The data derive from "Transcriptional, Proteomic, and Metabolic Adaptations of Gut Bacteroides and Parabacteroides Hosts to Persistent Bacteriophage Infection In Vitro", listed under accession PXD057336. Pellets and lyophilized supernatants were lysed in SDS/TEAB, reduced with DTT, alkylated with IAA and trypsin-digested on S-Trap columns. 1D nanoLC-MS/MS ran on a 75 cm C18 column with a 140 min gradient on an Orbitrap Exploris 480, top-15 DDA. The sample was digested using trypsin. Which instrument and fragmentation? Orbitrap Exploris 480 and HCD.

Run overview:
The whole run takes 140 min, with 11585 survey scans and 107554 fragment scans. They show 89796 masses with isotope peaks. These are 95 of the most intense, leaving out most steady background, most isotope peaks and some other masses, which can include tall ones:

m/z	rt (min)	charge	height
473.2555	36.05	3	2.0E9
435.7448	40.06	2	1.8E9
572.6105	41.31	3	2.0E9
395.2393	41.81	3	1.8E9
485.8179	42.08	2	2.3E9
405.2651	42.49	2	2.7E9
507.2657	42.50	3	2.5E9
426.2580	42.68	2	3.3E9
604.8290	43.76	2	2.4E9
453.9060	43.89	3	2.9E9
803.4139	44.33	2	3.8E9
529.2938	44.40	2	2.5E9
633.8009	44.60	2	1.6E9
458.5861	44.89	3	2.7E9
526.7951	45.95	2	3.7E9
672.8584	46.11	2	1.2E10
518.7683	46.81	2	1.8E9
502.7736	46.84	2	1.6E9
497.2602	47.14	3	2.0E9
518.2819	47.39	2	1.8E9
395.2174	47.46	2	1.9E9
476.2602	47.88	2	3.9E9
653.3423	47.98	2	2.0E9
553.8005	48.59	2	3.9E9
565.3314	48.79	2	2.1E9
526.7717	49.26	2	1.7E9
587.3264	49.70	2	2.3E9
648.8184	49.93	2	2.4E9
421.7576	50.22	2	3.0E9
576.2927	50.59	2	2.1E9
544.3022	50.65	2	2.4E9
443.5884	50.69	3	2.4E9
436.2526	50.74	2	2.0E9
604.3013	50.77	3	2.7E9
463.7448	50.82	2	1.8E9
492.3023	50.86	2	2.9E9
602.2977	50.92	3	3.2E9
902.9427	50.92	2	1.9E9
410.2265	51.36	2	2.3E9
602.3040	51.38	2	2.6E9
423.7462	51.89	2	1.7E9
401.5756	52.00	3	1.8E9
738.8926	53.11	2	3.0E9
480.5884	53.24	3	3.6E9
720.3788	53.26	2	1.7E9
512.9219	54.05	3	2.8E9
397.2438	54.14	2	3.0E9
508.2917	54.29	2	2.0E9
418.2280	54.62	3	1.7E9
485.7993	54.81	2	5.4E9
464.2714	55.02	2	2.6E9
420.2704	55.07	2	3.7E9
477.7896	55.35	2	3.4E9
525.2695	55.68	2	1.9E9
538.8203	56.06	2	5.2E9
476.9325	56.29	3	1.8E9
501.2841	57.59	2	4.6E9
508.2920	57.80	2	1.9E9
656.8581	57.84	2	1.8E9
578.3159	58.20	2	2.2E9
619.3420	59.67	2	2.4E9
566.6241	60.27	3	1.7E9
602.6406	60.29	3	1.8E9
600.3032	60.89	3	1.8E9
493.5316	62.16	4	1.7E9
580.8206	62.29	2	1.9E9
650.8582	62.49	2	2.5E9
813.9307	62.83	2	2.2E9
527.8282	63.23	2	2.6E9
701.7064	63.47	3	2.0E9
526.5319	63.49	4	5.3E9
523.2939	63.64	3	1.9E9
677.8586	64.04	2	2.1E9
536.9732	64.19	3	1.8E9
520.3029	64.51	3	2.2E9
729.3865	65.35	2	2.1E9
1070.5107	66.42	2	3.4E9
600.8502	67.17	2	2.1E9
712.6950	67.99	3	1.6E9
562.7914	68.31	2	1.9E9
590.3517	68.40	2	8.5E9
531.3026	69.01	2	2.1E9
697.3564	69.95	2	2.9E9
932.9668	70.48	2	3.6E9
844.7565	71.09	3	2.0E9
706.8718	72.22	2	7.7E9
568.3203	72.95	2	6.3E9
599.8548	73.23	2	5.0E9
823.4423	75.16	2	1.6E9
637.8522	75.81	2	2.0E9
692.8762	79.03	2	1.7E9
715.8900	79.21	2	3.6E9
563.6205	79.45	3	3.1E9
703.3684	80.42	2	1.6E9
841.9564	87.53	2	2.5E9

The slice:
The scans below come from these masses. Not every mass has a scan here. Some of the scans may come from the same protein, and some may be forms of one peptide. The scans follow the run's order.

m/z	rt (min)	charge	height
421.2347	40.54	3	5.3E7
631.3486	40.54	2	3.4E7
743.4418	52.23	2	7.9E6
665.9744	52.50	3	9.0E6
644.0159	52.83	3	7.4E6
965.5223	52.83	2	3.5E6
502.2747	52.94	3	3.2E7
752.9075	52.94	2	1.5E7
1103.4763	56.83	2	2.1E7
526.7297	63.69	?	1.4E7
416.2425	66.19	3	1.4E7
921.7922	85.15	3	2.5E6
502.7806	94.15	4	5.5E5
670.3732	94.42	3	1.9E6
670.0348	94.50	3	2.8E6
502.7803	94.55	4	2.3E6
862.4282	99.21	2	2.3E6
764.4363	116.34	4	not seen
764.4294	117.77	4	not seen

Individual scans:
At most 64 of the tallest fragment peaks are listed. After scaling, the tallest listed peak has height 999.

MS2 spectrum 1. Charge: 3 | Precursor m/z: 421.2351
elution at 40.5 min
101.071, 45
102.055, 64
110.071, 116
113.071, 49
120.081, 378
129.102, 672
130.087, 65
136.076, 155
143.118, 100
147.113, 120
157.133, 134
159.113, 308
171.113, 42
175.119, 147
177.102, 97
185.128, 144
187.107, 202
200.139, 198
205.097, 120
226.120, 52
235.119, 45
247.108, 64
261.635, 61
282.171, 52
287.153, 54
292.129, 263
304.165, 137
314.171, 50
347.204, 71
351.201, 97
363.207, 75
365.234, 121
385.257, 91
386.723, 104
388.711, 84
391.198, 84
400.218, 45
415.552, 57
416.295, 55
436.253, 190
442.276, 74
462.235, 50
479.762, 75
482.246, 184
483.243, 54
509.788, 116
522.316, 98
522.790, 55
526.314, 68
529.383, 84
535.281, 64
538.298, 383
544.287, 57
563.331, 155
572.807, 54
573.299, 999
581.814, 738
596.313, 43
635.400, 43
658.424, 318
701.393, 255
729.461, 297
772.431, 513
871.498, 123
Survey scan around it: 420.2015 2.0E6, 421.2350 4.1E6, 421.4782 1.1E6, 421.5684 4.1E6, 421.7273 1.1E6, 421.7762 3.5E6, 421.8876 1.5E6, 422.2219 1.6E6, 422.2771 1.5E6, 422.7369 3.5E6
Annotation: 175.12 [y1], 347.20 [y3], 573.30 [y5], 287.15 [y5²⁺], 701.39 [y6], 351.20 [y6²⁺], 772.43 [y7], 386.72 [y7²⁺], 871.50 [y8], 436.25 [y8²⁺], 509.79 [y9²⁺], 538.30 [y10²⁺], 581.81 [y11²⁺], 187.11 [b2], 391.20 [b4], 544.29 [b11²⁺], 572.81 [y11-H2O²⁺], 226.12 [b3-H2O], 159.11 [a2], 143.12 [int VA-CO], 171.11 [int VA], 177.10 [int GF-CO], 200.14 [int AK], 205.10 [int GF], 292.13 [int SGF], 304.17 [int GFV], 102.06 [imm E], 120.08 [imm F]
Match: VSGFVAKPETAR (99%)

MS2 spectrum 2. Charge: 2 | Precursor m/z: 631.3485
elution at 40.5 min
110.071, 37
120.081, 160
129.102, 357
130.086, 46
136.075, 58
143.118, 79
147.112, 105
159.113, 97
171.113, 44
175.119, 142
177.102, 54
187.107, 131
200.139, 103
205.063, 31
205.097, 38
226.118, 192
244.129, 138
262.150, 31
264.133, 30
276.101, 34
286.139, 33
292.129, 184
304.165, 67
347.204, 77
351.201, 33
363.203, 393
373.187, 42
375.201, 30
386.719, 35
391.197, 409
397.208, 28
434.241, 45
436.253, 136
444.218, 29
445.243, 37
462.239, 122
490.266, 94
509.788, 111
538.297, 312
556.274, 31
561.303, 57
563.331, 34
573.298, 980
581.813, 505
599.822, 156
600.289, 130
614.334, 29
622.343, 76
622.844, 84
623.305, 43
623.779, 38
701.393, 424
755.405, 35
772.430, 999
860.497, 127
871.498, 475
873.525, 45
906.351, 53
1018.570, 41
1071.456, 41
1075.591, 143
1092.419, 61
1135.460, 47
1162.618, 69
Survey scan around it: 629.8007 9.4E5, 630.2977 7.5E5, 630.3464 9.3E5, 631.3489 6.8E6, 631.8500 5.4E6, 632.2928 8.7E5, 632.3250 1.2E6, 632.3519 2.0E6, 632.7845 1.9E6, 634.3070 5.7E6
Same neutral mass as scan 1, in a different charge state and at about the same time. Shared peaks include scan 1's y6²⁺, y7, y7²⁺, y8, y8²⁺, y9²⁺, y10²⁺ and y11²⁺.
Annotation: 175.12 [y1], 347.20 [y3], 573.30 [y5], 701.39 [y6], 351.20 [y6²⁺], 772.43 [y7], 386.72 [y7²⁺], 871.50 [y8], 436.25 [y8²⁺], 1018.57 [y9], 509.79 [y9²⁺], 1075.59 [y10], 538.30 [y10²⁺], 1162.62 [y11], 581.81 [y11²⁺], 187.11 [b2], 244.13 [b3], 391.20 [b4], 490.27 [b5], 561.30 [b6], 556.27 [y5-NH3], 755.41 [y7-NH3], 226.12 [b3-H2O], 373.19 [b4-H2O], 159.11 [a2], 363.20 [a4], 622.34 [precursor-H2O²⁺], 143.12 [int VA-CO], 171.11 [int VA], 177.10 [int GF-CO], 200.14 [int AK], 205.10 [int GF], 292.13 [int SGF], 304.17 [int GFV], 375.20 [int GFVA], 120.08 [imm F], 622.84 [precursor-H2O²⁺ M+1]
Match: VSGFVAKPETAR (99%)

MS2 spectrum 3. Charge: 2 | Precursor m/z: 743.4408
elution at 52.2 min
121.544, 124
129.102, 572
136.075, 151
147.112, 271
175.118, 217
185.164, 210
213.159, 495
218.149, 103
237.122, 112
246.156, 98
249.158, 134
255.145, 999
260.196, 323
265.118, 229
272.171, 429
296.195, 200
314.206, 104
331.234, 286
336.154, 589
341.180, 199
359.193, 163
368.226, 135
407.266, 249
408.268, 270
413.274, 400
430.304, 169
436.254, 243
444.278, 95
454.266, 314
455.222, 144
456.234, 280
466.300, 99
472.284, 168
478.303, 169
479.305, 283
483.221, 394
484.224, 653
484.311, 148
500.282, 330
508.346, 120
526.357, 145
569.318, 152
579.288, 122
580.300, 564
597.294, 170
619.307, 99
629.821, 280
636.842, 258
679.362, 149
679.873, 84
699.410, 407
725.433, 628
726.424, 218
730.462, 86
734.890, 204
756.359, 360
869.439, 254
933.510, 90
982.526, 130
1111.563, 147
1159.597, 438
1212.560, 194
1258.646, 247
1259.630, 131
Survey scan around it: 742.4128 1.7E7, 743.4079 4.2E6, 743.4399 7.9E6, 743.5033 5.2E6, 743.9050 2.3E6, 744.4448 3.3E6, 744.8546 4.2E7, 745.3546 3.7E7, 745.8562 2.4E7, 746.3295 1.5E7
Annotation: no ion series assigned
Match: no reliable match

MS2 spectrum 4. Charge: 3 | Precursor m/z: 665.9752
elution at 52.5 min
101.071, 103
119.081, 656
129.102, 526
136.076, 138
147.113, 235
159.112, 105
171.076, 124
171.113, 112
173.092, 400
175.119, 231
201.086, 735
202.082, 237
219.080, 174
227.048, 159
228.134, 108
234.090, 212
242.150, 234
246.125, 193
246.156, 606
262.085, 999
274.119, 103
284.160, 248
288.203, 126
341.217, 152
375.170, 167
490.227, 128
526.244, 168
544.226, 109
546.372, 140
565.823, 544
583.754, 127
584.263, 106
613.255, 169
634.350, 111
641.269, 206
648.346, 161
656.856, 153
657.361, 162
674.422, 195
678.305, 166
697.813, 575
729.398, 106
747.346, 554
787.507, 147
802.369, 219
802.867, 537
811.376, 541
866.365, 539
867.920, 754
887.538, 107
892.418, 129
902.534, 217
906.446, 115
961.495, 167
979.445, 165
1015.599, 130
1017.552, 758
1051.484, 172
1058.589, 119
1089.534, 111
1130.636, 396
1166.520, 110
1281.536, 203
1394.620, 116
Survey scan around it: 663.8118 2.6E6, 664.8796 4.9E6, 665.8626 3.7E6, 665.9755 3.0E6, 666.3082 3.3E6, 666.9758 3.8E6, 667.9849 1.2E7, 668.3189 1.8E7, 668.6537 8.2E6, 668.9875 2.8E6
Annotation: 175.12 [y1], 246.16 [y2], 678.31 [y6], 866.37 [y8], 1051.48 [y10], 526.24 [y10²⁺], 1166.52 [y11], 583.75 [y11²⁺], 1281.54 [y12], 641.27 [y12²⁺], 1394.62 [y13], 697.81 [y13²⁺], 747.35 [y14²⁺], 811.38 [y15²⁺], 867.92 [y16²⁺], 262.09 [b2], 375.17 [b3], 802.37 [y15-H2O²⁺], 802.87 [y15-NH3²⁺], 234.09 [a2], 219.08 [int MS], 228.13 [int QV], 242.15 [int IQ], 246.13 [int C(cam)I-CO], 274.12 [int C(cam)I], 341.22 [int IQV], 101.07 [imm Q]
Match: TC(cam)IQVIDDGKGMSETDAR (99%)

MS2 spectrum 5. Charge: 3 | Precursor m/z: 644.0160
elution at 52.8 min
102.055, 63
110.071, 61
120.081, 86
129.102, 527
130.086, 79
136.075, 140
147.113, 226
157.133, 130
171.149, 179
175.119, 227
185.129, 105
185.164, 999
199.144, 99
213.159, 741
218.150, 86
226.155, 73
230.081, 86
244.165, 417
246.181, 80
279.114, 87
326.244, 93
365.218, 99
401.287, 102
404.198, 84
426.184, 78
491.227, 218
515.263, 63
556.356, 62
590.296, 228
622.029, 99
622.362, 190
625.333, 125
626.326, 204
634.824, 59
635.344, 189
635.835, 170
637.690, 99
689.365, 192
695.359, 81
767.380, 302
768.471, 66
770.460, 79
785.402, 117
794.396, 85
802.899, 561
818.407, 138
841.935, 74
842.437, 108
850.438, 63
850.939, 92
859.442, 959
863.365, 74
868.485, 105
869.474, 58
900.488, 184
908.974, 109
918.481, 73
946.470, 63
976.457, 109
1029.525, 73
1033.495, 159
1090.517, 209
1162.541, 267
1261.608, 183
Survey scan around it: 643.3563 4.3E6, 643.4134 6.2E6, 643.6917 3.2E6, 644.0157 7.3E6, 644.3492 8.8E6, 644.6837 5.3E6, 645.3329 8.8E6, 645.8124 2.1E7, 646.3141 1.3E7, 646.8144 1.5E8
Annotation: 147.11 [y1], 244.17 [y2], 404.20 [y3], 491.23 [y4], 590.30 [y5], 689.37 [y6], 818.41 [y7], 946.47 [y8], 1033.50 [y9], 1162.54 [y10], 1261.61 [y11], 695.36 [y12²⁺], 767.38 [y14²⁺], 802.90 [y15²⁺], 859.44 [y16²⁺], 908.97 [y17²⁺], 213.16 [b2], 326.24 [b3], 129.10 [y1-H2O], 130.09 [y1-NH3], 226.16 [y2-H2O], 850.44 [y16-H2O²⁺], 185.16 [a2], 157.13 [int IA-CO], 171.15 [int VV-CO], 185.13 [int IA], 199.14 [int VV], 102.06 [imm E], 850.94 [y16-H2O²⁺ M+1]
Match: IVIAGSKVESQEVVSC(cam)PK (99%)

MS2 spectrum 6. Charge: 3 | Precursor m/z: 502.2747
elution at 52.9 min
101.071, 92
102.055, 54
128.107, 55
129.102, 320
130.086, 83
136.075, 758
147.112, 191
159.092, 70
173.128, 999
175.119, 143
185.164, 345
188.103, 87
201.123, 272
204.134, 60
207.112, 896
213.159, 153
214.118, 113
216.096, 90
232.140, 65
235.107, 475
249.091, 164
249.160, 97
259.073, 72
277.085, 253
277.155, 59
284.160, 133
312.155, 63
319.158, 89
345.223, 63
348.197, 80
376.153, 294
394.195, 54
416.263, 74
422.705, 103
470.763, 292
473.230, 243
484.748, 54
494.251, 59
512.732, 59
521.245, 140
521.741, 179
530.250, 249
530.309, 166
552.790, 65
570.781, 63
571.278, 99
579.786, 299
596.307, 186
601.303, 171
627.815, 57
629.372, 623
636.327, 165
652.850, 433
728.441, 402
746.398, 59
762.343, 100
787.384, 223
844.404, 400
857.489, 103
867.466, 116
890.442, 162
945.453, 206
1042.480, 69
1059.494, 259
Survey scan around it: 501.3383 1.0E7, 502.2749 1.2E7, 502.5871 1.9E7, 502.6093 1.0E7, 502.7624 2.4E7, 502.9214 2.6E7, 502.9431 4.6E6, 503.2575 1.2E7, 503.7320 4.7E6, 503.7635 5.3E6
Annotation: 147.11 [y1], 762.34 [y6], 890.44 [y7], 552.79 [y9²⁺], 596.31 [y10²⁺], 652.85 [y11²⁺], 201.12 [b2], 129.10 [y1-H2O], 130.09 [y1-NH3], 173.13 [a2], 102.06 [imm E]
Match: TVLSTIKEEDIEK (99%)
Further peaks fit a co-eluting peptide: M(ox)EVVNALGR, charge 2, m/z 502.76; its peaks: 175.12 [y1], 232.14 [y2], 277.09 [b2], 345.22 [y3], 376.15 [b3], 416.26 [y4], 629.37 [y6], 728.44 [y7]

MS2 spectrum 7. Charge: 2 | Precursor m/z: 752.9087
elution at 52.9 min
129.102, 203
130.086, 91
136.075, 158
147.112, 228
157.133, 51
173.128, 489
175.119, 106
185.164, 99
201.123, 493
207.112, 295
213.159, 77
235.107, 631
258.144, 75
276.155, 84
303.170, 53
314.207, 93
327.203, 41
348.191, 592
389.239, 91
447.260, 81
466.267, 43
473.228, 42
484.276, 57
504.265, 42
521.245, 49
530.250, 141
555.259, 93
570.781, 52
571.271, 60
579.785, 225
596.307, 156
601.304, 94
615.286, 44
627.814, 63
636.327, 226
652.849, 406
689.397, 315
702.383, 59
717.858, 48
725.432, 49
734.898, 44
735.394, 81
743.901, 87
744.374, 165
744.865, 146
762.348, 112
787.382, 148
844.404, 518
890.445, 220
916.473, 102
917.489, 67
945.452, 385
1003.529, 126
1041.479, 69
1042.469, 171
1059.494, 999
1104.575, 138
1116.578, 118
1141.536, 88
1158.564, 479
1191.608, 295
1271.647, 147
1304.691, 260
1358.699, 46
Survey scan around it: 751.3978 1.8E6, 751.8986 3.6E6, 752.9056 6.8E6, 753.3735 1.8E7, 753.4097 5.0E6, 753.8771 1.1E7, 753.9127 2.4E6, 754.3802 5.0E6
The same neutral mass as scan 6, in a different charge state and at about the same time. Shared peaks include that scan's b2, y1, y6, y7, y10²⁺ and y11²⁺.
Annotation: 147.11 [y1], 276.16 [y2], 389.24 [y3], 504.27 [y4], 762.35 [y6], 890.45 [y7], 1003.53 [y8], 1104.58 [y9], 1191.61 [y10], 596.31 [y10²⁺], 1304.69 [y11], 652.85 [y11²⁺], 702.38 [y12²⁺], 201.12 [b2], 314.21 [b3], 1116.58 [b10], 1358.70 [b12], 129.10 [y1-H2O], 130.09 [y1-NH3], 258.14 [y2-H2O], 484.28 [b5-H2O], 173.13 [a2], 743.90 [precursor-H2O²⁺]
Match: TVLSTIKEEDIEK (99%)

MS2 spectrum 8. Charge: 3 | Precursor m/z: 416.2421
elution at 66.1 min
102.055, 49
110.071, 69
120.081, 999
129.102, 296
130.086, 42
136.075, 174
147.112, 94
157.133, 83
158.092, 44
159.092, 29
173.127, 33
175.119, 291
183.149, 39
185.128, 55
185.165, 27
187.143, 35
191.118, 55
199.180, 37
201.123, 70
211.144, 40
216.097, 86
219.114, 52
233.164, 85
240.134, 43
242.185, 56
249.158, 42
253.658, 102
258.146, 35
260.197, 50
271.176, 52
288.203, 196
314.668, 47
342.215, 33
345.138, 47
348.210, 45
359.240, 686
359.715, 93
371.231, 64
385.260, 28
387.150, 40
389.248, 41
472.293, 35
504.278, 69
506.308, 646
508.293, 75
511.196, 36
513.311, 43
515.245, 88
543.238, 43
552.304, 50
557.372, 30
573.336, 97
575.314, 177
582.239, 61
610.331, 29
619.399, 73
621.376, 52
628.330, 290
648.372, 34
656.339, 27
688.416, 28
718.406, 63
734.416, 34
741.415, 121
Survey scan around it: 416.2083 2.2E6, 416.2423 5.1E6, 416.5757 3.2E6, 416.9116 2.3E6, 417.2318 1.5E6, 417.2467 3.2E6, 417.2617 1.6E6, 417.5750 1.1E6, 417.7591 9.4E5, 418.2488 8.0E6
Annotation: 175.12 [y1], 288.20 [y2], 359.24 [y3], 506.31 [y4], 253.66 [y4²⁺], 619.40 [y5], 734.42 [y6], 242.19 [b2], 371.23 [b3], 513.31 [b5], 628.33 [b6], 314.67 [b6²⁺], 741.42 [b7], 158.09 [y1-NH3], 271.18 [y2-NH3], 342.22 [y3-NH3], 157.13 [int AL-CO], 185.13 [int AL], 191.12 [int FA-CO], 219.11 [int FA], 240.13 [int KE-H2O], 258.15 [int KE], 387.15 [int EAAD], 102.06 [imm E], 120.08 [imm F]
Match: IKEAADLFALR (98%)

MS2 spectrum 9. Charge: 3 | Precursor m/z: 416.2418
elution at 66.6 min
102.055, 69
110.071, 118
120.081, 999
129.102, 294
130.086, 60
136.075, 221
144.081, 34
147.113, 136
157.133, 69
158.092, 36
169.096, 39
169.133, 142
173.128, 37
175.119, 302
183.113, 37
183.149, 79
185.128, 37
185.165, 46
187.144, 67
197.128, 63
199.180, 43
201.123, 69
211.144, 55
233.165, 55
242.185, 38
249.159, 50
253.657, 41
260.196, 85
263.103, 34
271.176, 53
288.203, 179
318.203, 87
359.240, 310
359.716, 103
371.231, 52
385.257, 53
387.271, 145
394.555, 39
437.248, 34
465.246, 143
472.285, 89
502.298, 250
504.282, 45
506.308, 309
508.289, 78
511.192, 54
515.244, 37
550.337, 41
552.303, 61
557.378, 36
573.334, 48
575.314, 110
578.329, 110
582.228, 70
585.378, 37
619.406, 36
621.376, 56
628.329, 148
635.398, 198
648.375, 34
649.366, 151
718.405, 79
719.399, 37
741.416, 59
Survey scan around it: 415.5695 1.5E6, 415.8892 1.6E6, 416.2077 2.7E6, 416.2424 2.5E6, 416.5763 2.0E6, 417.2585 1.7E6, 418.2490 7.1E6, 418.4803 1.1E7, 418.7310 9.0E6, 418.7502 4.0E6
Same precursor as scan 8 and at about the same time. Recurring here: scan 8's b3, b6, b7, y1, y2, y3, y4 and y4²⁺.
Annotation: 175.12 [y1], 288.20 [y2], 359.24 [y3], 506.31 [y4], 253.66 [y4²⁺], 242.19 [b2], 371.23 [b3], 628.33 [b6], 741.42 [b7], 158.09 [y1-NH3], 271.18 [y2-NH3], 102.06 [imm E], 120.08 [imm F]
Match: IKEAADLFALR (99%)

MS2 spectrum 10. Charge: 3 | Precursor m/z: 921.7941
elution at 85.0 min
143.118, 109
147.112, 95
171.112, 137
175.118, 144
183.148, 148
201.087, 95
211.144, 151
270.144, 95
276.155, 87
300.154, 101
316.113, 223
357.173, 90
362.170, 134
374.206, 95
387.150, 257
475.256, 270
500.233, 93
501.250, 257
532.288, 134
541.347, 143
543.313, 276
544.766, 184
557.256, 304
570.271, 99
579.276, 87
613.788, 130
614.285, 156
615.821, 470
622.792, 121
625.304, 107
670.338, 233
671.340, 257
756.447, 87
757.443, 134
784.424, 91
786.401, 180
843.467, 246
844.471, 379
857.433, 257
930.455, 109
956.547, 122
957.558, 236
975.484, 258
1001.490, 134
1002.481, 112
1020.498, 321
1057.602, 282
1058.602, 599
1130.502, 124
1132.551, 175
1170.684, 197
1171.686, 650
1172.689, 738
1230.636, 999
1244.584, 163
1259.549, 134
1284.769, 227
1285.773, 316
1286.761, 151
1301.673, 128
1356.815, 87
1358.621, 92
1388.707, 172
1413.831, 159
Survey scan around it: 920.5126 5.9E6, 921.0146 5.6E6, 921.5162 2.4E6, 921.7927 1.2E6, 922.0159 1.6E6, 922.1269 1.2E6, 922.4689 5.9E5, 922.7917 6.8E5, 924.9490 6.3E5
Annotation: 147.11 [y1], 276.16 [y2], 543.31 [y5], 786.40 [y7], 857.43 [y8], 1020.50 [y9], 1230.64 [y11], 615.82 [y11²⁺], 1301.67 [y12], 1388.71 [y13], 362.17 [b3], 475.26 [b4], 930.46 [b8], 1001.49 [b9], 1002.48 [y9-H2O], 1244.58 [b12-H2O], 171.11 [a2], 374.21 [int PYI]
Match: TPYIPETQASSSLSAPLYANEPAVEK (99%)
Further peaks fit a co-eluting peptide: AVEEGAIITLSNTPVAVR, charge 2, m/z 920.51; its peaks: 175.12 [y1], 300.15 [b3], 541.35 [y5], 557.26 [b6], 670.34 [b7], 843.47 [y8], 956.55 [y9], 1057.60 [y10], 1170.68 [y11]

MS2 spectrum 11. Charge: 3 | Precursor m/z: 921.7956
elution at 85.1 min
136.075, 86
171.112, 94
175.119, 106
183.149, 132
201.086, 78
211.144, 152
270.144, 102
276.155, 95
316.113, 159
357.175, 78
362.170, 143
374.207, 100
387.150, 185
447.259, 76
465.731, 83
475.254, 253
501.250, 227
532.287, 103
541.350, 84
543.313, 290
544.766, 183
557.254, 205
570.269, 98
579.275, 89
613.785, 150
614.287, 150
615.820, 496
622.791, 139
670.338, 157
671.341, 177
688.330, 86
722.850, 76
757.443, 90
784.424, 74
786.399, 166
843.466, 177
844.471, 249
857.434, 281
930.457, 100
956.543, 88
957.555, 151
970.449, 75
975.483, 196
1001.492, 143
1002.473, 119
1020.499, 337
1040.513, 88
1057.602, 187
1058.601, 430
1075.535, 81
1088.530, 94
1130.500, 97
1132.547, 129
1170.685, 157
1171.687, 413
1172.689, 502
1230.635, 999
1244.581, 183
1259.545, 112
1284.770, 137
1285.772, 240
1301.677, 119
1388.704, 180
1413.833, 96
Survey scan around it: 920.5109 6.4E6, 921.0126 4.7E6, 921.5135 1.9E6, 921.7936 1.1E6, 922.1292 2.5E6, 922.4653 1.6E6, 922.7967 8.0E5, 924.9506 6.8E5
Same precursor as scan 10 and at about the same time. Recurring here: that scan's y5, y7, y8, y9, y11, y11²⁺, y12 and y13.
Annotation: 276.16 [y2], 543.31 [y5], 786.40 [y7], 857.43 [y8], 1020.50 [y9], 1230.64 [y11], 615.82 [y11²⁺], 1301.68 [y12], 1388.70 [y13], 362.17 [b3], 475.25 [b4], 930.46 [b8], 1001.49 [b9], 1088.53 [b10], 1244.58 [b12-H2O], 171.11 [a2], 447.26 [a4], 374.21 [int PYI], 688.33 [int PLYANE], 136.08 [imm Y]
Match: TPYIPETQASSSLSAPLYANEPAVEK (99%)
Further peaks fit a co-eluting peptide: AVEEGAIITLSNTPVAVR, charge 2, m/z 920.51; its peaks: 175.12 [y1], 557.25 [b6], 670.34 [b7], 843.47 [y8], 1057.60 [y10], 1170.69 [y11]

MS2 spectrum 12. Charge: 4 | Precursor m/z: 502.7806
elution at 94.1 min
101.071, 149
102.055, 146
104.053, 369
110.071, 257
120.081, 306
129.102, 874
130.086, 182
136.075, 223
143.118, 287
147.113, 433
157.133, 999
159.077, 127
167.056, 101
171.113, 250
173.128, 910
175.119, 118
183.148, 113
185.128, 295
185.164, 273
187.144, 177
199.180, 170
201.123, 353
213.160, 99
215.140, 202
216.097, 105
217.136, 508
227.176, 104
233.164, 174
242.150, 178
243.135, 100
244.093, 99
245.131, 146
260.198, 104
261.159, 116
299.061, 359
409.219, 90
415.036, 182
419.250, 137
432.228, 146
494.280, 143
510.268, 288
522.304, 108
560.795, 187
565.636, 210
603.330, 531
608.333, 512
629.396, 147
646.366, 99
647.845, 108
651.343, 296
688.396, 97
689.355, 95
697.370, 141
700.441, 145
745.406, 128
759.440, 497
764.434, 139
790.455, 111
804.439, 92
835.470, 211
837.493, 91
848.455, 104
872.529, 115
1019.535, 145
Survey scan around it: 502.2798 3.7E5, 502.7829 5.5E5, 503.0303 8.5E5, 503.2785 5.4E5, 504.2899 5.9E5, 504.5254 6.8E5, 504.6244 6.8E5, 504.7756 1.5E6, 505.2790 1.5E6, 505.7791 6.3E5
Annotation: 175.12 [y1], 409.22 [y3], 522.30 [y4], 697.37 [y11²⁺], 804.44 [y13²⁺], 565.64 [y14³⁺], 603.33 [y15³⁺], 201.12 [b2], 745.41 [y12-NH3²⁺], 173.13 [a2], 102.06 [imm E], 120.08 [imm F]
Match: TVLSTIKEEDIEKLFSR (90%) or AINEEMKIAAVHAIANLAK isolated at M+1 (5%)

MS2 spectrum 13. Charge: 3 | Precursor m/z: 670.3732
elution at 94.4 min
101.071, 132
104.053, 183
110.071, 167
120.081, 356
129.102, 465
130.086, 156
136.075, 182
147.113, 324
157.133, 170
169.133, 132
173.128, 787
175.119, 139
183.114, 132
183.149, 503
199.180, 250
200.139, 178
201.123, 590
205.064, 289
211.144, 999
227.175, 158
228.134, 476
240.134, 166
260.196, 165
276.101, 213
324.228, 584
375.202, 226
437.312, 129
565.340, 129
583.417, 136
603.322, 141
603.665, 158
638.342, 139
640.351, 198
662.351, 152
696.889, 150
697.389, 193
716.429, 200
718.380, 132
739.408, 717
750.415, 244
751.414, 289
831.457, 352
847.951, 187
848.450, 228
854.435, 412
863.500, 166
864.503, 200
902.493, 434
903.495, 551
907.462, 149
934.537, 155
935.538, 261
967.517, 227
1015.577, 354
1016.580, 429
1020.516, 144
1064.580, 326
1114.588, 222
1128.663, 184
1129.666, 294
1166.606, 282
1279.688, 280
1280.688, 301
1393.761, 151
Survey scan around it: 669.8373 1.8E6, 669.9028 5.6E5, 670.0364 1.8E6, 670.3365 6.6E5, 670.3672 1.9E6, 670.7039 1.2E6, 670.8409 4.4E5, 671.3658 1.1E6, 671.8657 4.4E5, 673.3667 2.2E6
Annotation: 175.12 [y1], 847.95 [y14²⁺], 201.12 [b2], 183.11 [b2-H2O], 173.13 [a2], 120.08 [imm F], 848.45 [y14²⁺ M+1]
Match: TVLSTIKEEDIEKLFSR isolated at M+1 (35%) or SLIEGHHKLIYTQEGKR (10%) or something else (55%)

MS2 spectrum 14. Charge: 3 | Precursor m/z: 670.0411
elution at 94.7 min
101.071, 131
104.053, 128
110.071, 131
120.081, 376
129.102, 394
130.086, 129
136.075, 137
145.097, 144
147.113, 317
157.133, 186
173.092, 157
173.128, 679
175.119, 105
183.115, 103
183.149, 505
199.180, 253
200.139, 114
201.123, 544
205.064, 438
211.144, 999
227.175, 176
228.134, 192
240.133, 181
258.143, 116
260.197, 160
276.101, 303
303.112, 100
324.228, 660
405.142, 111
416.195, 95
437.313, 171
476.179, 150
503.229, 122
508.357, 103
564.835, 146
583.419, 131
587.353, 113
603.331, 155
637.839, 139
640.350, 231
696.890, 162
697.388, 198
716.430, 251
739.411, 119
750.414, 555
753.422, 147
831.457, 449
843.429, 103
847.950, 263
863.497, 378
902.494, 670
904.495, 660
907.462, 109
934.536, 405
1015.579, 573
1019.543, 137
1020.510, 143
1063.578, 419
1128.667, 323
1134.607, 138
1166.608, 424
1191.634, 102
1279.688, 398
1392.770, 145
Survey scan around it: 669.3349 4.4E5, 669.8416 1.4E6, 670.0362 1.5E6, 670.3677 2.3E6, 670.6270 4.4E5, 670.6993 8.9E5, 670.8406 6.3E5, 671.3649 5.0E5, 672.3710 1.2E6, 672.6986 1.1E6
The same neutral mass as scan 12, in a different charge state. The peaks in common include that scan's b2, y1 and y15³⁺.
Annotation: 175.12 [y1], 847.95 [y14²⁺], 904.50 [y15²⁺], 603.33 [y15³⁺], 201.12 [b2], 183.12 [b2-H2O], 173.13 [a2], 120.08 [imm F]
Match: TVLSTIKEEDIEKLFSR (60%) or something else (40%)
Further peaks fit a co-eluting peptide: M(ox)GAEAIYDLLAR, charge 2, m/z 669.84; its peaks: 205.06 [b2], 276.10 [b3], 405.14 [b4], 476.18 [b5], 587.35 [y5], 750.41 [y6], 863.50 [y7], 934.54 [y8], 1063.58 [y9], 1191.63 [y11]

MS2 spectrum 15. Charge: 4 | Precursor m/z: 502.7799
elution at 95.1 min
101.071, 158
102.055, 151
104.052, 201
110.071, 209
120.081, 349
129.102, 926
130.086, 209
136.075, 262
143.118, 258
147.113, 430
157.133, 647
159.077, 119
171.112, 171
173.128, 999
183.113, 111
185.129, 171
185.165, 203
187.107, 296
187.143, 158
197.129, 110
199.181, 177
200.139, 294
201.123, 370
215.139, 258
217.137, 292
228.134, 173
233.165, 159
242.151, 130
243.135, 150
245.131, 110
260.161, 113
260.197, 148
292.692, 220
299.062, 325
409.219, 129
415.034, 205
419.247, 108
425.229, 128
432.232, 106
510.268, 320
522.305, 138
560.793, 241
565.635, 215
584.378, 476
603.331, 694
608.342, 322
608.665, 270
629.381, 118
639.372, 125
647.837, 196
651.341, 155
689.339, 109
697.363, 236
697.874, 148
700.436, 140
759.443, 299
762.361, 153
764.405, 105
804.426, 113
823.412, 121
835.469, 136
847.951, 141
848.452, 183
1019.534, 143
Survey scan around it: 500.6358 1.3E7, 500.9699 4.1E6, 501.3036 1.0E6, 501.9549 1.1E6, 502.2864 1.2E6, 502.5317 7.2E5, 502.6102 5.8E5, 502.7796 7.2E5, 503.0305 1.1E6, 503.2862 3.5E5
Same precursor as scan 12. Recurring here: that scan's b2, y3, y4, y11²⁺, y14³⁺ and y15³⁺.
Annotation: 409.22 [y3], 522.31 [y4], 697.36 [y11²⁺], 847.95 [y14²⁺], 565.64 [y14³⁺], 603.33 [y15³⁺], 201.12 [b2], 183.11 [b2-H2O], 173.13 [a2], 102.06 [imm E], 120.08 [imm F], 848.45 [y14²⁺ M+1]
Match: TVLSTIKEEDIEKLFSR (90%)

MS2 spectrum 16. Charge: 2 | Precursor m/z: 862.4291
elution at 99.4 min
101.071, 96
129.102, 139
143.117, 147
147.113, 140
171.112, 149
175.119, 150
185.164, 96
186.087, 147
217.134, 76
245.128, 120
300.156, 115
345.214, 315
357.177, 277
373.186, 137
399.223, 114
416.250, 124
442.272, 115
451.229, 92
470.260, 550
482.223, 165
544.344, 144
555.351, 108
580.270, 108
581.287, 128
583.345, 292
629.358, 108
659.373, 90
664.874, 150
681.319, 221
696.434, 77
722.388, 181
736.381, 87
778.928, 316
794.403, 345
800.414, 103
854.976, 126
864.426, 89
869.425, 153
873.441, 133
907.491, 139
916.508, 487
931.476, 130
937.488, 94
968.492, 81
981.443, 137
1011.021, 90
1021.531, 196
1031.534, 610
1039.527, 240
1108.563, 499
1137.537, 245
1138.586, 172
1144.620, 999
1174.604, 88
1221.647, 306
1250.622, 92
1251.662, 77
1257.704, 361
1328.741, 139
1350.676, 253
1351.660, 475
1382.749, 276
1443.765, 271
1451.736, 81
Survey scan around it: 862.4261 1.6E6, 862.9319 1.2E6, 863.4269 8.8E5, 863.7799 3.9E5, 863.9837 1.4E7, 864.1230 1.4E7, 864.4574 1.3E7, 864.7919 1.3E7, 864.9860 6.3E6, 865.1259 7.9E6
Annotation: 175.12 [y1], 451.23 [y3], 580.27 [y4], 681.32 [y5], 794.40 [y6], 907.49 [y7], 1021.53 [y8], 1108.56 [y9], 1221.65 [y10], 1451.74 [y12], 186.09 [b2]
Match: ANSTELSNILTEFER (99%)

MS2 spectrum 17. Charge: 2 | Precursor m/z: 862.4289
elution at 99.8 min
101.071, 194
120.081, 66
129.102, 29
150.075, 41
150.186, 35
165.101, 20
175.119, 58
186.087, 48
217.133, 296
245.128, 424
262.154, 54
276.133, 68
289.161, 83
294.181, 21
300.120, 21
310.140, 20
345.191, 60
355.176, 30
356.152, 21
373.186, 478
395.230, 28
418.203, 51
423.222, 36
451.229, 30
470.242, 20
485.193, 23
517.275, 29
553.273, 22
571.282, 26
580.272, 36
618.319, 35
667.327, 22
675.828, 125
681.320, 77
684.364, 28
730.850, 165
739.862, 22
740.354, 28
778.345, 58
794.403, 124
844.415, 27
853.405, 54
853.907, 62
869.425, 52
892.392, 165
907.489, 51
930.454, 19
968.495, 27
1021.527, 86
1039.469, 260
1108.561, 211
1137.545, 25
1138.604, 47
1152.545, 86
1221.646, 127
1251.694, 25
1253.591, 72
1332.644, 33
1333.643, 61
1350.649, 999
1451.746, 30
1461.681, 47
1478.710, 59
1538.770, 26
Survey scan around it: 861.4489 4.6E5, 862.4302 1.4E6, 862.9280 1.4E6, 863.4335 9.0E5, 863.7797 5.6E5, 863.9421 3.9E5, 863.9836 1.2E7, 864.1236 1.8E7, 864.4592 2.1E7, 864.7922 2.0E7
Same precursor as scan 16 and at about the same time. The peaks in common include scan 16's y4, y5, y6, y7, y8, y9, y10 and y12.
Annotation: 175.12 [y1], 451.23 [y3], 580.27 [y4], 681.32 [y5], 794.40 [y6], 907.49 [y7], 1021.53 [y8], 1108.56 [y9], 1221.65 [y10], 1451.75 [y12], 1538.77 [y13], 186.09 [b2], 930.45 [b9], 485.19 [b5-H2O], 853.91 [precursor-NH3²⁺], 120.08 [imm F]
Match: ANSTELSNILTEFER (99%)

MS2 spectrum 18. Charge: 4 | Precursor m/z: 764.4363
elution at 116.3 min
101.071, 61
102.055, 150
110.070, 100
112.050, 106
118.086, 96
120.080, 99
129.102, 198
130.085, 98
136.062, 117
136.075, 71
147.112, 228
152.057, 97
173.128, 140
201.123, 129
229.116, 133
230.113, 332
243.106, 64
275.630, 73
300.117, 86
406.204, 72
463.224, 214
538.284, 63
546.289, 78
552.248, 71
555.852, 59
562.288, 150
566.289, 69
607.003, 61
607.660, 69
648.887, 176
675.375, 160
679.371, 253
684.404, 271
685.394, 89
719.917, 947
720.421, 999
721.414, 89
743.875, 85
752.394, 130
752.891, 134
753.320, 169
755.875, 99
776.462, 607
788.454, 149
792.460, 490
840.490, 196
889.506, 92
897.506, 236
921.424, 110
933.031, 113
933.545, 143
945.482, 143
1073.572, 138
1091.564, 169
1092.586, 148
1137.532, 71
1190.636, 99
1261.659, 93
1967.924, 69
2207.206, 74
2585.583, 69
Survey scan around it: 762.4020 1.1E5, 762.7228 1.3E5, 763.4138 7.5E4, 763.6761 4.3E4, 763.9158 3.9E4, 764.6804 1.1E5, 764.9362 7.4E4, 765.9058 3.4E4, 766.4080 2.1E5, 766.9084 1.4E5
Annotation: 147.11 [y1], 555.85 [y10²⁺], 648.89 [y12²⁺], 684.40 [y13²⁺], 719.92 [y14²⁺], 776.46 [y15²⁺], 840.49 [y16²⁺], 897.51 [y17²⁺], 933.03 [y18²⁺], 566.29 [b5], 679.37 [b6], 792.46 [b7], 889.51 [b8], 1091.56 [b10], 546.29 [b10²⁺], 1190.64 [b11], 1261.66 [b12], 752.39 [b14²⁺], 129.10 [y1-H2O], 130.09 [y1-NH3], 1073.57 [b10-H2O], 743.88 [b14-NH3²⁺], 201.12 [int DI-CO], 229.12 [int DI], 243.11 [int NQ], 300.12 [int PDS], 101.07 [imm Q], 102.06 [imm E], 110.07 [imm H], 720.42 [y14²⁺ M+1], 752.89 [b14²⁺ M+1]
Match: SDIIHLLPDSVANQIAAGEVIQRPASVIK (90%)

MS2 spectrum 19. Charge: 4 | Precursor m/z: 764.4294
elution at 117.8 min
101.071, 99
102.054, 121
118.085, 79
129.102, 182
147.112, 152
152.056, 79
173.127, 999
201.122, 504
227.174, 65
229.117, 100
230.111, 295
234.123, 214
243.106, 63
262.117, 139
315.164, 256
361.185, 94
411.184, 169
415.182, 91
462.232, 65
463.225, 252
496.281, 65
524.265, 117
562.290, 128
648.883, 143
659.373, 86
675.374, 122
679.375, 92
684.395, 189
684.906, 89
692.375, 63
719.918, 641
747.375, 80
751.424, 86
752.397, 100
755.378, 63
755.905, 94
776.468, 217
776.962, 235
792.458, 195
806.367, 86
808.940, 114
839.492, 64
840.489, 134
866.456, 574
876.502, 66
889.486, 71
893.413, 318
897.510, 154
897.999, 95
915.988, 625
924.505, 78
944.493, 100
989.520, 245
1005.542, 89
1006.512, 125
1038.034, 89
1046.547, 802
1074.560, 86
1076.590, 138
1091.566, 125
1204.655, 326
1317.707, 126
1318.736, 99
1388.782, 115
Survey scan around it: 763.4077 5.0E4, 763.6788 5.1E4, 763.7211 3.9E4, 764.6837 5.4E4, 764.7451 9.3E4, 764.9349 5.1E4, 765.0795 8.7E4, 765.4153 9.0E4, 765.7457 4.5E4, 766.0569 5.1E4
Same precursor as scan 18. The peaks in common include that scan's b14²⁺, y1, y12²⁺, y13²⁺, y14²⁺, y15²⁺, y16²⁺ and y17²⁺.
Annotation: 147.11 [y1], 648.88 [y12²⁺], 684.40 [y13²⁺], 719.92 [y14²⁺], 776.47 [y15²⁺], 840.49 [y16²⁺], 897.51 [y17²⁺], 679.38 [b6], 792.46 [b7], 1091.57 [b10], 752.40 [b14²⁺], 808.94 [b15²⁺], 129.10 [y1-H2O], 101.07 [imm Q], 102.05 [imm E]
Match: SDIIHLLPDSVANQIAAGEVIQRPASVIK (90%)
Further peaks fit a co-eluting peptide: TVNFVDDLALGAAEALSASTAKK, charge 3, m/z 764.74; its peaks: 201.12 [b2], 315.16 [b3], 462.23 [b4], 1076.59 [y11], 1204.66 [y13]

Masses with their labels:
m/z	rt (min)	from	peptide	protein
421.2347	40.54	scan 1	VSGFVAKPETAR	mutL
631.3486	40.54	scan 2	VSGFVAKPETAR	mutL
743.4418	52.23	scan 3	unlabelled	-
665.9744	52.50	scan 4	TC(cam)IQVIDDGKGMSETDAR	mutL
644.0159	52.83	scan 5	IVIAGSKVESQEVVSC(cam)PK	mutL
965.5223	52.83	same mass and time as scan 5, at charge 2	IVIAGSKVESQEVVSC(cam)PK	mutL
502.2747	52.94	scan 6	TVLSTIKEEDIEK	mutL
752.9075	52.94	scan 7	TVLSTIKEEDIEK	mutL
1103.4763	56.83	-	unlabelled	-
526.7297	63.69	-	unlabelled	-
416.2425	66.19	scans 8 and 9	IKEAADLFALR	mutL
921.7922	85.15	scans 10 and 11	TPYIPETQASSSLSAPLYANEPAVEK	mutL
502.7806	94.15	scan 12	TVLSTIKEEDIEKLFSR	mutL
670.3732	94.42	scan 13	TVLSTIKEEDIEKLFSR isolated at M+1 (only a guess)	mutL, if the peptide is right
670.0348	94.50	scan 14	TVLSTIKEEDIEKLFSR (uncertain)	mutL, if the peptide is right
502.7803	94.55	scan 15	TVLSTIKEEDIEKLFSR	mutL
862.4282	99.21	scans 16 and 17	ANSTELSNILTEFER	mutL
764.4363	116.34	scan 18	SDIIHLLPDSVANQIAAGEVIQRPASVIK	mutL
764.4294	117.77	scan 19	SDIIHLLPDSVANQIAAGEVIQRPASVIK	mutL

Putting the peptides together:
- Scans 1, 2, 4, 5, 6, 7, 8, 9, 10, 11, 12, 15, 16, 17, 18 and 19: 9 peptides of DNA mismatch repair protein MutL (mutL, A0AAQ0LJI0, Bacteroides intestinalis). These scans cover residues 2-30, 54-71, 82-92, 125-142, 164-178, 233-244, 430-455 and 626-642 of its 642 residues. Scans 13 and 14 may belong here too.